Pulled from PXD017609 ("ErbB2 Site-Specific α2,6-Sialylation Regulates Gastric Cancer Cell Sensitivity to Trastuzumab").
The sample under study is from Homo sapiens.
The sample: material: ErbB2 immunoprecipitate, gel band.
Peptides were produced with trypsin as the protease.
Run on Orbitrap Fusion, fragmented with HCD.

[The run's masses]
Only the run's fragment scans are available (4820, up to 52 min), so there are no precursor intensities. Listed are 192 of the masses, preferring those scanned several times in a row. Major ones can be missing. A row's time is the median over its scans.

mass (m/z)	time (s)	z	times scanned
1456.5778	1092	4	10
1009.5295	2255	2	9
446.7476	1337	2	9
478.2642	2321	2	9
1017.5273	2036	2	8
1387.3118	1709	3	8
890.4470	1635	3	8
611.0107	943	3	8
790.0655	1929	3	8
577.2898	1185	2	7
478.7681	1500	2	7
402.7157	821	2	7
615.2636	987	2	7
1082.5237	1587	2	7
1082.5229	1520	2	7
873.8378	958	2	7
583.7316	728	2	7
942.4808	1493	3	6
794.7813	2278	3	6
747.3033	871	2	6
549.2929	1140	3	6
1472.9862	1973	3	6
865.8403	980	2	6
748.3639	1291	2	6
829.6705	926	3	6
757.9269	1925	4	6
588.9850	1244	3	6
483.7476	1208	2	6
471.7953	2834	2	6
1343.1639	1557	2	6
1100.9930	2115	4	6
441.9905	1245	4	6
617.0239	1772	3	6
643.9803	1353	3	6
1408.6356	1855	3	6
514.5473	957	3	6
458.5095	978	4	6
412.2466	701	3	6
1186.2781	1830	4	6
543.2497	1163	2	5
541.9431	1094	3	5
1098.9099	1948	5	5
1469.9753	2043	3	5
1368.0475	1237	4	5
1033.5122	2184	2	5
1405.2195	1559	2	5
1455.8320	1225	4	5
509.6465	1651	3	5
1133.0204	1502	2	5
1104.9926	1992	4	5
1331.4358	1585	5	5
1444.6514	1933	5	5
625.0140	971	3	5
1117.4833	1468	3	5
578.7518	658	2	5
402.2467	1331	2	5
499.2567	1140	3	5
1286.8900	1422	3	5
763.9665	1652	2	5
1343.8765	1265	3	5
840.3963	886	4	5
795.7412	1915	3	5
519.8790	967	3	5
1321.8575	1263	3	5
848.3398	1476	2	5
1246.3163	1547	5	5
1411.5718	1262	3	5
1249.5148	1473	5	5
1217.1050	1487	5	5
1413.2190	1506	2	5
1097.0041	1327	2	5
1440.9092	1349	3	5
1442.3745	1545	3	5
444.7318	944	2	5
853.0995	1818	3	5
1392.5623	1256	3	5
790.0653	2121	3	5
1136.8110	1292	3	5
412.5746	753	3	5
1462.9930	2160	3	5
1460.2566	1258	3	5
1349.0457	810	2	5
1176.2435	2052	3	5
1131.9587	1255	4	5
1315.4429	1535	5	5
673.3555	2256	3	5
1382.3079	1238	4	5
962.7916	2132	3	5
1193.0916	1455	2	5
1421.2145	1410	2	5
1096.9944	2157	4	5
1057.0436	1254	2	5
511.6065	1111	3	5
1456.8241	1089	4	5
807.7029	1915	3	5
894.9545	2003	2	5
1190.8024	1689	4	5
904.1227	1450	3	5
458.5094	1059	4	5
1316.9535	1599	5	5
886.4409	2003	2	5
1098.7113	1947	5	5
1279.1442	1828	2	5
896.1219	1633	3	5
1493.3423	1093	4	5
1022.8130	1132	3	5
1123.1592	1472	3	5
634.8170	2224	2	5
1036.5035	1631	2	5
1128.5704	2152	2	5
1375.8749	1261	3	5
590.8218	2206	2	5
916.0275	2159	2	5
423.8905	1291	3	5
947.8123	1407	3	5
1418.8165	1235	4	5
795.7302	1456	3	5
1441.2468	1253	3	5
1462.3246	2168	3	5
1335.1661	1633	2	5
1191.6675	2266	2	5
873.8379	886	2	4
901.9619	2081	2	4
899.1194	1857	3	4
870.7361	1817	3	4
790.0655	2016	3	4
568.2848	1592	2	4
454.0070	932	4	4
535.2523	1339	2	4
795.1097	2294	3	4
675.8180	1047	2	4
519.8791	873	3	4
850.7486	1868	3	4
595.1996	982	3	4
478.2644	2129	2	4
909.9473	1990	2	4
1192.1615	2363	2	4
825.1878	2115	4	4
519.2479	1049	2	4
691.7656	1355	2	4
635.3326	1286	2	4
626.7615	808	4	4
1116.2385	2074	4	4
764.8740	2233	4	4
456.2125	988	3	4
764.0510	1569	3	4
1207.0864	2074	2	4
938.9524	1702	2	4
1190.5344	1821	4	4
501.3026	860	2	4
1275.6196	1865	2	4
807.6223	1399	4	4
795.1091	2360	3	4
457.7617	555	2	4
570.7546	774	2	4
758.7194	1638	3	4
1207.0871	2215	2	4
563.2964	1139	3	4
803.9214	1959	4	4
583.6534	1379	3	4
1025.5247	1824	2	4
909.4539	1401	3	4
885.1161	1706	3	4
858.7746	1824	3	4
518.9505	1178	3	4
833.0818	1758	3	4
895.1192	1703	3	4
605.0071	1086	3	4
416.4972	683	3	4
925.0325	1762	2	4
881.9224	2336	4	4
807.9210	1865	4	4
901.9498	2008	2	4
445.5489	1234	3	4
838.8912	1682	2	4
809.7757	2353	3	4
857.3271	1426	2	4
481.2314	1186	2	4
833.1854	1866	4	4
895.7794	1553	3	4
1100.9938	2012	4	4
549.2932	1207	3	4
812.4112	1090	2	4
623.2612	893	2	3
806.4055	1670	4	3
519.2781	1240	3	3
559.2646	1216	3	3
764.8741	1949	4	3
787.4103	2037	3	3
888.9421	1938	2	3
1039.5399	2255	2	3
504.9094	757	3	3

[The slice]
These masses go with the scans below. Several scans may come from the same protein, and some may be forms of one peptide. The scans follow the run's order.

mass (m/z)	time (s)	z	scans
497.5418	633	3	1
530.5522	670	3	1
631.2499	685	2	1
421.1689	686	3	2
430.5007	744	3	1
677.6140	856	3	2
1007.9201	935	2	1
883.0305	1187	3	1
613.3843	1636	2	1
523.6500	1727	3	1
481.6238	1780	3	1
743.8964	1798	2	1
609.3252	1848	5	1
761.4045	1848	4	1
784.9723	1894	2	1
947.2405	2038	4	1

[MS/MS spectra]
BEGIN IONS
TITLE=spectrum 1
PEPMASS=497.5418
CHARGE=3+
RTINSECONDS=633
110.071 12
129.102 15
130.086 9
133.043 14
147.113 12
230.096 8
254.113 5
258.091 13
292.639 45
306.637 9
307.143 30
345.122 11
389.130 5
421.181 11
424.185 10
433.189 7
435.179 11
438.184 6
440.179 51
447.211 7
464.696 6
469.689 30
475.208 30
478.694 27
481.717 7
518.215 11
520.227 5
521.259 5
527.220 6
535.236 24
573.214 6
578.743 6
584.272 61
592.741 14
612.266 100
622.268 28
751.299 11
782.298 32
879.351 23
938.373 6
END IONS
What it could be:
1. SRAC(cam)HPC(cam)SPMC(cam)K (0.99)
From: Receptor tyrosine-protein kinase erbB-2 (ERBB2, P04626)
Annotated peaks: 147.113: y1 +K; 307.143: y2 +C(cam); 438.184: y3 +M; 535.236: y4 +P; 622.268: y5 +S; 782.298: y6 +C(cam); 879.351: y7 +P; 440.179: y7²⁺; 475.208: b4; 612.266: b5 +H; 306.637: b5²⁺; 435.179: b7²⁺ +PC(cam); 478.694: b8²⁺ +S; 527.220: b9²⁺ +P; 592.741: b10²⁺ +M; 129.102: y1-H2O; 130.086: y1-NH3; 518.215: y4-NH3; 938.373: b8-H2O; 469.689: b8-H2O²⁺; 447.211: a4; 584.272: a5; 230.096: int(PC(cam)-CO); 258.091: int(PC(cam)); 345.122: int(PC(cam)S); 389.130: int(PMC(cam)); 573.214: int(PC(cam)SPM); 110.071: imm(H); 133.043: imm(C(cam))

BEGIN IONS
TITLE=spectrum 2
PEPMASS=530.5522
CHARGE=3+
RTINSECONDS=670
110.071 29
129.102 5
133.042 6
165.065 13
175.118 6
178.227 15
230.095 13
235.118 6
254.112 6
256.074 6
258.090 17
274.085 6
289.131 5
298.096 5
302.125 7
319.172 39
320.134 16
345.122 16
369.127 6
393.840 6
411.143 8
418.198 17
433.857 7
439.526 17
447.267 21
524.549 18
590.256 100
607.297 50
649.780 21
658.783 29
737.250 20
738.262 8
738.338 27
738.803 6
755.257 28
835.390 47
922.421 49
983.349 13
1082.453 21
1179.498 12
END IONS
What it could be:
1. (ac)-AC(cam)HPC(cam)SPMC(cam)KGSR (0.90)
From: Receptor tyrosine-protein kinase erbB-2 (ERBB2, P04626)
Annotated peaks: 175.118: y1 +R; 319.172: y3 +GS; 447.267: y4 +K; 607.297: y5 +C(cam); 738.338: y6 +M; 835.390: y7 +P; 418.198: y7²⁺; 922.421: y8 +S; 1082.453: y9 +C(cam); 1179.498: y10 +P; 590.256: y10²⁺; 393.840: y10³⁺; 658.783: y11²⁺ +H; 439.526: y11³⁺; 738.803: y12²⁺ +C(cam); 274.085: b2 +(ac)-AC(cam); 411.143: b3 +H; 755.257: b6 +PC(cam)S; 983.349: b8 +PM; 649.780: y11-H2O²⁺; 256.074: b2-H2O; 737.250: b6-H2O; 369.127: b6-H2O²⁺; 524.549: precursor-H2O³⁺; 230.095: int(PC(cam)-CO); 235.118: int(HP); 258.090: int(PC(cam)); 289.131: int(C(cam)K); 298.096: int(C(cam)H); 345.122: int(PC(cam)S); 110.071: imm(H); 133.042: imm(C(cam))

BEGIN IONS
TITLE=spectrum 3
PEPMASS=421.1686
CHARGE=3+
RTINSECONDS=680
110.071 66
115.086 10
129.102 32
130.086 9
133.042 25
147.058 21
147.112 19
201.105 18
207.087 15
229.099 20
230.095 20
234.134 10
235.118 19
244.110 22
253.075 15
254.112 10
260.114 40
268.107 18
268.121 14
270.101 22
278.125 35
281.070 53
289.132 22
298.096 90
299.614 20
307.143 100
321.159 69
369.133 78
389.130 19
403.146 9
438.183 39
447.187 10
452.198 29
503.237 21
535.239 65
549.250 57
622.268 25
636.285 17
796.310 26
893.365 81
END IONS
What it could be:
1. AC(cam)HPC(cam)SPMC(pam)K (0.90)
From: Receptor tyrosine-protein kinase erbB-2 (ERBB2, P04626)
Annotated peaks: 147.112: y1 +K; 321.159: y2 +C(pam); 452.198: y3 +M; 549.250: y4 +P; 636.285: y5 +S; 796.310: y6 +C(cam); 893.365: y7 +P; 447.187: y7²⁺; 369.133: b3 +AC(cam)H; 129.102: y1-H2O; 130.086: y1-NH3; 438.183: y7-H2O²⁺; 403.146: int(PMC(pam)); 110.071: imm(H); 133.042: imm(C(cam))

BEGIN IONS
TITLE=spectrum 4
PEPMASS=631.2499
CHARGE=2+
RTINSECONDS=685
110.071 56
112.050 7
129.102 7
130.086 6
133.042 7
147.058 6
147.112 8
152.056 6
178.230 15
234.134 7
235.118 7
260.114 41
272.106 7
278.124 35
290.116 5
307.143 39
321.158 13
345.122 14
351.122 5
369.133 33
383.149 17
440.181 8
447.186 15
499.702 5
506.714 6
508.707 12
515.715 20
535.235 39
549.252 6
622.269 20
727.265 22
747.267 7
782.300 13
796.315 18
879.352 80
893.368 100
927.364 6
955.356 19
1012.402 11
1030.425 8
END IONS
The same neutral mass as scan 3, in a different charge state and at about the same time. A modification may sit on another residue here, which would move the fragments between the two sites. Shared peaks include that scan's b3, y1, y6, y7 and y7²⁺.
What it could be:
1. AC(cam)HPC(pam)SPMC(cam)K (0.90)
From: Receptor tyrosine-protein kinase erbB-2 (ERBB2, P04626)
Annotated peaks: 147.112: y1 +K; 307.143: y2 +C(cam); 535.235: y4 +PM; 622.269: y5 +S; 796.315: y6 +C(pam); 893.368: y7 +P; 447.186: y7²⁺; 1030.425: y8 +H; 515.715: y8²⁺; 369.133: b3 +AC(cam)H; 727.265: b6 +PC(pam)S; 955.356: b8 +PM; 129.102: y1-H2O; 130.086: y1-NH3; 290.116: y2-NH3; 1012.402: y8-H2O; 506.714: y8-H2O²⁺; 351.122: b3-H2O; 927.364: a8; 235.118: int(HP); 272.106: int(PC(pam)); 110.071: imm(H); 133.042: imm(C(cam))

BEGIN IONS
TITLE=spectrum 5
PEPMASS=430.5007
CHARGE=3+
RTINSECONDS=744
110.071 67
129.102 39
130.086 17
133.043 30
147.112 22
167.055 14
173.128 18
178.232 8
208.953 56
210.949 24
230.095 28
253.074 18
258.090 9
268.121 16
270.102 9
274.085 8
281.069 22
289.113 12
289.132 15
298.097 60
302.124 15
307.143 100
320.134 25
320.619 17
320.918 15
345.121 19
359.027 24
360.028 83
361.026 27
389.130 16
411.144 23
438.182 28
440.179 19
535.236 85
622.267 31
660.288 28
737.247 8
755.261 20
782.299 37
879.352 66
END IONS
Compared with scan 2, this peptide measures about 300.15 Da lighter. The peaks in common include scan 2's b2, b3 and b6. Moved by the same mass, divided by the ion's charge: scan 2's y4 to 147.112 (y1 here), y5 to 307.143 (y2 here), y6 to 438.182 (y3 here), y7 to 535.236 (y4 here), y7²⁺ to 268.121 (y4²⁺ here).
What it could be:
1. (ac)-AC(cam)HPC(cam)SPMC(cam)K (0.90)
From: Receptor tyrosine-protein kinase erbB-2 (ERBB2, P04626)
Annotated peaks: 147.112: y1 +K; 307.143: y2 +C(cam); 438.182: y3 +M; 535.236: y4 +P; 268.121: y4²⁺; 622.267: y5 +S; 782.299: y6 +C(cam); 879.352: y7 +P; 440.179: y7²⁺; 274.085: b2 +(ac)-AC(cam); 411.144: b3 +H; 755.261: b6 +PC(cam)S; 129.102: y1-H2O; 130.086: y1-NH3; 289.132: y2-H2O; 737.247: b6-H2O; 230.095: int(PC(cam)-CO); 258.090: int(PC(cam)); 270.102: int(C(cam)H-CO); 298.097: int(C(cam)H); 345.121: int(PC(cam)S); 389.130: int(PMC(cam)); 110.071: imm(H); 133.043: imm(C(cam))

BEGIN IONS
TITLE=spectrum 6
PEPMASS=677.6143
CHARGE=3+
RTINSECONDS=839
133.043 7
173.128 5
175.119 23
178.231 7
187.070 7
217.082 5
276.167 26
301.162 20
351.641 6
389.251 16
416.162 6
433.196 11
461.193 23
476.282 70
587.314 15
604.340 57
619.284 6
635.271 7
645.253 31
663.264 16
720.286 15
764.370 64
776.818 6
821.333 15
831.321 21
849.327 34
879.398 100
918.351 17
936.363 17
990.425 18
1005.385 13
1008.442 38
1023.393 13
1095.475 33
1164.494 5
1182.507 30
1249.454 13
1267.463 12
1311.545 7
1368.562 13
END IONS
What it could be:
1. GSRC(cam)W(ox)GESSEDC(cam)QSLTR (0.90)
From: Receptor tyrosine-protein kinase erbB-2 (ERBB2, P04626)
Annotated peaks: 175.119: y1 +R; 276.167: y2 +T; 389.251: y3 +L; 476.282: y4 +S; 604.340: y5 +Q; 764.370: y6 +C(cam); 879.398: y7 +D; 1008.442: y8 +E; 1095.475: y9 +S; 1182.507: y10 +S; 1311.545: y11 +E; 1368.562: y12 +G; 301.162: b3 +GSR; 461.193: b4 +C(cam); 663.264: b5 +W(ox); 720.286: b6 +G; 849.327: b7 +E; 936.363: b8 +S; 1023.393: b9 +S; 1267.463: b11 +ED; 587.314: y5-NH3; 990.425: y8-H2O; 1164.494: y10-H2O; 776.818: y13-H2O²⁺; 645.253: b5-H2O; 351.641: b6-H2O²⁺; 831.321: b7-H2O; 416.162: b7-H2O²⁺; 918.351: b8-H2O; 1005.385: b9-H2O; 1249.454: b11-H2O; 433.196: a4; 635.271: a5; 821.333: a7; 187.070: int(GE); 217.082: int(ES); 133.043: imm(C(cam))

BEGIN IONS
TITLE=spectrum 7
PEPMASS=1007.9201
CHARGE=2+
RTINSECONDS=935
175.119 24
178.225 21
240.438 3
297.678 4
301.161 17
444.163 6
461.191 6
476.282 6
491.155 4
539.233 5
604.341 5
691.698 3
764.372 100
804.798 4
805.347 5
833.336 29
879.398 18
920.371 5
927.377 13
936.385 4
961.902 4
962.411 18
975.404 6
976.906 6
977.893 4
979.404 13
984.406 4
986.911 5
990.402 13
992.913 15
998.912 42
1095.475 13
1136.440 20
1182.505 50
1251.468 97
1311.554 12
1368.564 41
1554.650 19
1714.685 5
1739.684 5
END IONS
Against scan 6, the neutral mass is about 16.00 Da lighter. Shared peaks include that scan's y4, y5, y6, y7, y9, y10, y11 and y12. Moved by the same mass: that scan's b7 to 833.336, b8 to 920.371, b11 to 1251.468.
What it could be:
1. GSRC(cam)WGESSEDC(cam)QSLTR (0.99)
From: Receptor tyrosine-protein kinase erbB-2 (ERBB2, P04626)
Annotated peaks: 175.119: y1 +R; 476.282: y4 +SLT; 604.341: y5 +Q; 764.372: y6 +C(cam); 879.398: y7 +D; 1095.475: y9 +SE; 1182.505: y10 +S; 1311.554: y11 +E; 1368.564: y12 +G; 1554.650: y13 +W; 1714.685: y14 +C(cam); 979.404: y16²⁺ +SR; 301.161: b3 +GSR; 461.191: b4 +C(cam); 833.336: b7 +WGE; 920.371: b8 +S; 1136.440: b10 +SE; 1251.468: b11 +D; 1739.684: b15; 539.233: y9-H2O²⁺; 927.377: y15-NH3²⁺; 444.163: b4-NH3; 804.798: b14-H2O²⁺; 998.912: precursor-H2O²⁺; 491.155: int(DC(cam)QS)

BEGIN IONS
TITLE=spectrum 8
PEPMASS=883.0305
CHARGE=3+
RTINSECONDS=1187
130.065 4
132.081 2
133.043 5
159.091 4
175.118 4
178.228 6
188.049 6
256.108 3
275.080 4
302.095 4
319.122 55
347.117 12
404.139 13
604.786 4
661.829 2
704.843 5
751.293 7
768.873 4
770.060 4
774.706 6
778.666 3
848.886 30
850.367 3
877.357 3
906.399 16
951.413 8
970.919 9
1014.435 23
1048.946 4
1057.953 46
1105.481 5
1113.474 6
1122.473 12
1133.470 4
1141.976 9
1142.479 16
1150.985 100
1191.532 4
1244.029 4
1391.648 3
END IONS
What it could be:
1. C(cam)WGESSEDC(cam)QSLTRTVC(cam)AGGC(cam)AR (0.99)
From: Receptor tyrosine-protein kinase erbB-2 (ERBB2, P04626)
Annotated peaks: 175.118: y1 +R; 751.293: y7; 850.367: y8 +V; 951.413: y9 +T; 604.786: y11²⁺ +TR; 704.843: y13²⁺ +SL; 768.873: y14²⁺ +Q; 848.886: y15²⁺ +C(cam); 906.399: y16²⁺ +D; 970.919: y17²⁺ +E; 1014.435: y18²⁺ +S; 1057.953: y19²⁺ +S; 1122.473: y20²⁺ +E; 1150.985: y21²⁺ +G; 1244.029: y22²⁺ +W; 347.117: b2 +C(cam)W; 404.139: b3 +G; 1191.532: y11-NH3; 1391.648: y13-NH3; 1048.946: y19-H2O²⁺; 1113.474: y20-H2O²⁺; 1141.976: y21-H2O²⁺; 1142.479: y21-NH3²⁺; 133.043: a1; 319.122: a2; 877.357: precursor-NH3³⁺; 275.080: int(GGC(cam)); 159.091: imm(W)

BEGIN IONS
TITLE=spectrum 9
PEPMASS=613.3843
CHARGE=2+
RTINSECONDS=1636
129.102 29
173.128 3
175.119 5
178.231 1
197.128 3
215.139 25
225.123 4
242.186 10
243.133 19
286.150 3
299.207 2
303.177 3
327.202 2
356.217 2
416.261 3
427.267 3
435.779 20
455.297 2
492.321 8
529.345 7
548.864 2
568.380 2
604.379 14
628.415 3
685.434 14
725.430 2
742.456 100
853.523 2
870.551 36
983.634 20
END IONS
What it could be:
1. EILKGGVLIQR (0.99)
From: Receptor tyrosine-protein kinase erbB-2 (ERBB2, P04626)
Annotated peaks: 175.119: y1 +R; 303.177: y2 +Q; 416.261: y3 +I; 529.345: y4 +L; 628.415: y5 +V; 685.434: y6 +G; 742.456: y7 +G; 870.551: y8 +K; 435.779: y8²⁺; 983.634: y9 +L; 492.321: y9²⁺; 548.864: y10²⁺ +I; 243.133: b2 +EI; 356.217: b3 +L; 286.150: y2-NH3; 725.430: y7-NH3; 853.523: y8-NH3; 427.267: y8-NH3²⁺; 225.123: b2-H2O; 215.139: a2; 604.379: precursor-H2O²⁺; 242.186: int(LK); 299.207: int(LKG); 327.202: int(GGVL)

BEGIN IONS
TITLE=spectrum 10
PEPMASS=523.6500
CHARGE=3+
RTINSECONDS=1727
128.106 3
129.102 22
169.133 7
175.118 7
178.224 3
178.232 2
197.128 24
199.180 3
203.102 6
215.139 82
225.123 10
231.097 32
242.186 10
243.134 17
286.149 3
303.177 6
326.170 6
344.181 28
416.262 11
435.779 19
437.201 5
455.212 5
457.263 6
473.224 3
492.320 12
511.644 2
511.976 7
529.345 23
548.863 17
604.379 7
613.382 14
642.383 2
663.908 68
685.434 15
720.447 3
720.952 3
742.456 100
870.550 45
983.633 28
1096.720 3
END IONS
Compared with scan 9, this peptide measures about 343.17 Da heavier. The peaks in common include that scan's y4, y6, y7, y8, y8²⁺, y9, y9²⁺ and y10²⁺.
What it could be:
1. (ac)-SLTEILKGGVLIQR (0.80)
From: Receptor tyrosine-protein kinase erbB-2 (ERBB2, P04626), if the peptide is right
Annotated peaks: 175.118: y1 +R; 303.177: y2 +Q; 416.262: y3 +I; 529.345: y4 +L; 685.434: y6 +GV; 742.456: y7 +G; 870.550: y8 +K; 435.779: y8²⁺; 983.633: y9 +L; 492.320: y9²⁺; 1096.720: y10 +I; 548.863: y10²⁺; 613.382: y11²⁺ +E; 663.908: y12²⁺ +T; 720.447: y13²⁺ +L; 243.134: b2 +(ac)-SL; 344.181: b3 +T; 473.224: b4 +E; 286.149: y2-NH3; 604.379: y11-H2O²⁺; 225.123: b2-H2O; 326.170: b3-H2O; 455.212: b4-H2O; 215.139: a2; 203.102: int(TE-CO); 231.097: int(TE); 242.186: int(LK); 457.263: int(LTEI); 720.952: y13²⁺ 13C

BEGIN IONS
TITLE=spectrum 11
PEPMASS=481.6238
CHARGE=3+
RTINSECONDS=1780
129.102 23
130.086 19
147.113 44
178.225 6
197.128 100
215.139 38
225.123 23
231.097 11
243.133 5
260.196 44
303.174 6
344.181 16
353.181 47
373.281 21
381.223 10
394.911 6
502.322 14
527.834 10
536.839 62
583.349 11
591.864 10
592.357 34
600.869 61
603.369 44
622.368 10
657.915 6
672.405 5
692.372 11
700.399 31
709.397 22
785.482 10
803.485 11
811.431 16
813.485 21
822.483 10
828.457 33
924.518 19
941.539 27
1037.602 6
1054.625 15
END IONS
What it could be:
1. ELQLRSLTEILK (0.99)
From: Receptor tyrosine-protein kinase erbB-2 (ERBB2, P04626)
Annotated peaks: 147.113: y1 +K; 260.196: y2 +L; 373.281: y3 +I; 502.322: y4 +E; 603.369: y5 +T; 803.485: y7 +SL; 536.839: y9²⁺ +LR; 600.869: y10²⁺ +Q; 243.133: b2 +EL; 941.539: b8; 129.102: y1-H2O; 130.086: y1-NH3; 785.482: y7-H2O; 527.834: y9-H2O²⁺; 591.864: y10-H2O²⁺; 592.357: y10-NH3²⁺; 225.123: b2-H2O; 353.181: b3-H2O; 622.368: b5-H2O; 709.397: b6-H2O; 822.483: b7-H2O; 924.518: b8-NH3; 215.139: a2; 231.097: int(TE); 344.181: int(LTE)

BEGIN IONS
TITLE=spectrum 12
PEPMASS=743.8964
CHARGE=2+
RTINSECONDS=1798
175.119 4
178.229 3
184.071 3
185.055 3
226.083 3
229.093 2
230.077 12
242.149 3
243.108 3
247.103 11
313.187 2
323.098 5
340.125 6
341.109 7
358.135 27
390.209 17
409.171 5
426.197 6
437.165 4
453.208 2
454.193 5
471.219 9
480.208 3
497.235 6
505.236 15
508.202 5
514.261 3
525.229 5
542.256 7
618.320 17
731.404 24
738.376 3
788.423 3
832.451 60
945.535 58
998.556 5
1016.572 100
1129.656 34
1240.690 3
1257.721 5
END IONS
What it could be:
1. NN(deam)QLALTLIDTNR (0.80)
2. N(deam)NQLALTLIDTNR (0.15)
These differ only in where the modification sits.
From: Receptor tyrosine-protein kinase erbB-2 (ERBB2, P04626)
Annotated peaks (best match): 175.119: y1 +R; 390.209: y3 +TN; 505.236: y4 +D; 618.320: y5 +I; 731.404: y6 +L; 832.451: y7 +T; 945.535: y8 +L; 1016.572: y9 +A; 1129.656: y10 +L; 1257.721: y11 +Q; 230.077: b2 +NN(deam); 358.135: b3 +Q; 471.219: b4 +L; 542.256: b5 +A; 998.556: y9-H2O; 1240.690: y11-NH3; 340.125: b3-H2O; 341.109: b3-NH3; 453.208: b4-H2O; 454.193: b4-NH3; 525.229: b5-NH3; 738.376: b7-H2O; 514.261: a5; 242.149: int(QL); 313.187: int(QLA)

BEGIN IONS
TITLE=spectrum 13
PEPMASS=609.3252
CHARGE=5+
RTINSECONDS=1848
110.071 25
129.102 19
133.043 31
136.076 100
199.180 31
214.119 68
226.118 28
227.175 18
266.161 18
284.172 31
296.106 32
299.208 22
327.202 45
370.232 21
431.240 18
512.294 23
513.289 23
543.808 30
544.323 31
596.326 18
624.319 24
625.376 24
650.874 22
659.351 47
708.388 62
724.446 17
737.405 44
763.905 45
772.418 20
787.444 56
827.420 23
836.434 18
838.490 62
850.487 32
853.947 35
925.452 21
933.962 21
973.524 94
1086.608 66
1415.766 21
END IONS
What it could be:
1. GGVLIQRNPQLC(cam)YQDTILWKDIFHK (0.99)
From: Receptor tyrosine-protein kinase erbB-2 (ERBB2, P04626)
Annotated peaks: 284.172: y2 +HK; 431.240: y3 +F; 544.323: y4 +I; 659.351: y5 +D; 787.444: y6 +K; 973.524: y7 +W; 1086.608: y8 +L; 543.808: y8²⁺; 650.874: y10²⁺ +TI; 1415.766: y11 +D; 708.388: y11²⁺; 772.418: y12²⁺ +Q; 853.947: y13²⁺ +Y; 933.962: y14²⁺ +C(cam); 214.119: b3 +GGV; 327.202: b4 +L; 724.446: b7 +IQR; 838.490: b8 +N; 129.102: y1-H2O; 266.161: y2-H2O; 763.905: y12-NH3²⁺; 925.452: y14-NH3²⁺; 299.208: a4; 199.180: int(LI-CO); 226.118: int(PQ); 227.175: int(LI); 512.294: int(IQRN); 110.071: imm(H); 133.043: imm(C(cam)); 136.076: imm(Y)

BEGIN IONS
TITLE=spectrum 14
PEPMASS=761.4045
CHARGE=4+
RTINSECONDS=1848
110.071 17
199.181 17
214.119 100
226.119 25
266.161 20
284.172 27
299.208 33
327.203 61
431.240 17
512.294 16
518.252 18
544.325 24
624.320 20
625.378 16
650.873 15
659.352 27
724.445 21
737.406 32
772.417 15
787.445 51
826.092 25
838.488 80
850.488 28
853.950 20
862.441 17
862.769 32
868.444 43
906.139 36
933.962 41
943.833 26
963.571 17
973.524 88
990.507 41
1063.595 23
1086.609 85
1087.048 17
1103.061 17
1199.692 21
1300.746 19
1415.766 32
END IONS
Same neutral mass as scan 13, at another charge and at about the same time. The peaks in common include that scan's y6, y7, y8, y10²⁺, y11, y12²⁺, y13²⁺ and y14²⁺.
What it could be:
1. GGVLIQRNPQLC(cam)YQDTILWKDIFHK (0.99)
From: Receptor tyrosine-protein kinase erbB-2 (ERBB2, P04626)
Annotated peaks: 284.172: y2 +HK; 431.240: y3 +F; 544.325: y4 +I; 659.352: y5 +D; 787.445: y6 +K; 973.524: y7 +W; 1086.609: y8 +L; 1199.692: y9 +I; 1300.746: y10 +T; 650.873: y10²⁺; 1415.766: y11 +D; 772.417: y12²⁺ +Q; 853.950: y13²⁺ +Y; 933.962: y14²⁺ +C(cam); 990.507: y15²⁺ +L; 1103.061: y17²⁺ +PQ; 868.444: y20³⁺ +QRN; 906.139: y21³⁺ +I; 943.833: y22³⁺ +L; 214.119: b3 +GGV; 327.203: b4 +L; 724.445: b7 +IQR; 838.488: b8 +N; 1063.595: b10 +PQ; 266.161: y2-H2O; 299.208: a4; 226.119: int(PQ); 512.294: int(IQRN); 110.071: imm(H)

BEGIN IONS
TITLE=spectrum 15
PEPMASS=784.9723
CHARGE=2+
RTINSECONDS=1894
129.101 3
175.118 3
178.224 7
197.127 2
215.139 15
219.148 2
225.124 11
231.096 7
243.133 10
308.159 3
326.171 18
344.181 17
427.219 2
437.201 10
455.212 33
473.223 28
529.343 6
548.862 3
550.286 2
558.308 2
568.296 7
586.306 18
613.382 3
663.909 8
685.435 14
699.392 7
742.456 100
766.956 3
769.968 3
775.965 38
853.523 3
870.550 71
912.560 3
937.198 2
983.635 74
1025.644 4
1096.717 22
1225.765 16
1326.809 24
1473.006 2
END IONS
Against scan 9, the neutral mass is about 343.18 Da heavier. Shared peaks include scan 9's y1, y4, y6, y7, y8, y9 and y10²⁺. Moved by the same mass, divided by the ion's charge: scan 9's b2 to 586.306 (b5 here), b3 to 699.392 (b6 here), y9²⁺ to 663.909 (y12²⁺ here).
What it could be:
1. (ac)-SLTEILKGGVLIQR (0.85)
From: Receptor tyrosine-protein kinase erbB-2 (ERBB2, P04626)
Annotated peaks: 175.118: y1 +R; 529.343: y4 +LIQ; 685.435: y6 +GV; 742.456: y7 +G; 870.550: y8 +K; 983.635: y9 +L; 1096.717: y10 +I; 548.862: y10²⁺; 1225.765: y11 +E; 613.382: y11²⁺; 1326.809: y12 +T; 663.909: y12²⁺; 243.133: b2 +(ac)-SL; 344.181: b3 +T; 473.223: b4 +E; 586.306: b5 +I; 699.392: b6 +L; 853.523: y8-NH3; 225.124: b2-H2O; 326.171: b3-H2O; 455.212: b4-H2O; 568.296: b5-H2O; 215.139: a2; 558.308: a5; 775.965: precursor-H2O²⁺; 231.096: int(TE)

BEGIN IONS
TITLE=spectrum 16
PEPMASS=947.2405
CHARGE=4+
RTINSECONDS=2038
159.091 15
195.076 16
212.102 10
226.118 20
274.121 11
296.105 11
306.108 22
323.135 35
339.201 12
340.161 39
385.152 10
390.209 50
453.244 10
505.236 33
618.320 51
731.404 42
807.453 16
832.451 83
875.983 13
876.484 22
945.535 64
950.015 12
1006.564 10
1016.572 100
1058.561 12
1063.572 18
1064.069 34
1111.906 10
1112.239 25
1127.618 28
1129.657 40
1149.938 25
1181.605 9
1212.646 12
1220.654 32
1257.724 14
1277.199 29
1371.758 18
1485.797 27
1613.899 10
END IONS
What it could be:
1. NPQLC(cam)YQDTILWKDIFHKNNQLALTLIDTNR (0.99)
From: Receptor tyrosine-protein kinase erbB-2 (ERBB2, P04626)
Annotated peaks: 390.209: y3 +TNR; 505.236: y4 +D; 618.320: y5 +I; 731.404: y6 +L; 832.451: y7 +T; 945.535: y8 +L; 1016.572: y9 +A; 1129.657: y10 +L; 1257.724: y11 +Q; 1371.758: y12 +N; 1485.797: y13 +N; 1613.899: y14 +K; 807.453: y14²⁺; 875.983: y15²⁺ +H; 1063.572: y18²⁺ +DIF; 1127.618: y19²⁺ +K; 1220.654: y20²⁺ +W; 1277.199: y21²⁺ +L; 1058.561: y26³⁺; 1111.906: y27³⁺ +C(cam); 212.102: b2 +NP; 340.161: b3 +Q; 453.244: b4 +L; 195.076: b2-NH3; 323.135: b3-NH3; 226.118: int(PQ); 274.121: int(LC(cam)); 339.201: int(PQL); 159.091: imm(W); 876.484: y15²⁺ 13C; 1064.069: y18²⁺ 13C; 1112.239: y27³⁺ 13C

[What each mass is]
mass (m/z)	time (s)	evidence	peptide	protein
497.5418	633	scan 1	SRAC(cam)HPC(cam)SPMC(cam)K	ERBB2
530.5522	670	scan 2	(ac)-AC(cam)HPC(cam)SPMC(cam)KGSR	ERBB2
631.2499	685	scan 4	AC(cam)HPC(pam)SPMC(cam)K	ERBB2
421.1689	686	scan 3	AC(cam)HPC(cam)SPMC(pam)K	ERBB2
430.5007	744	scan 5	(ac)-AC(cam)HPC(cam)SPMC(cam)K	ERBB2
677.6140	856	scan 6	GSRC(cam)W(ox)GESSEDC(cam)QSLTR	ERBB2
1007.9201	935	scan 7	GSRC(cam)WGESSEDC(cam)QSLTR	ERBB2
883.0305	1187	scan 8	C(cam)WGESSEDC(cam)QSLTRTVC(cam)AGGC(cam)AR	ERBB2
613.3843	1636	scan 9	EILKGGVLIQR	ERBB2
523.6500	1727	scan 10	(ac)-SLTEILKGGVLIQR (uncertain)	ERBB2, if the peptide is right
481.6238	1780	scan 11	ELQLRSLTEILK	ERBB2
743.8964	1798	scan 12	NN(deam)QLALTLIDTNR (site uncertain)	ERBB2
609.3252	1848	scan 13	GGVLIQRNPQLC(cam)YQDTILWKDIFHK	ERBB2
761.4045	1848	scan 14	GGVLIQRNPQLC(cam)YQDTILWKDIFHK	ERBB2
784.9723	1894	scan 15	(ac)-SLTEILKGGVLIQR	ERBB2
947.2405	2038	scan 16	NPQLC(cam)YQDTILWKDIFHKNNQLALTLIDTNR	ERBB2

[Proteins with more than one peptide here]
- Scans 1, 2, 3, 4, 5, 6, 7, 8, 9, 11, 12, 13, 14, 15 and 16: 11 peptides of Receptor tyrosine-protein kinase erbB-2 (ERBB2, P04626). These scans cover residues 139-226 of its 1255 residues. Scan 10 may belong here too.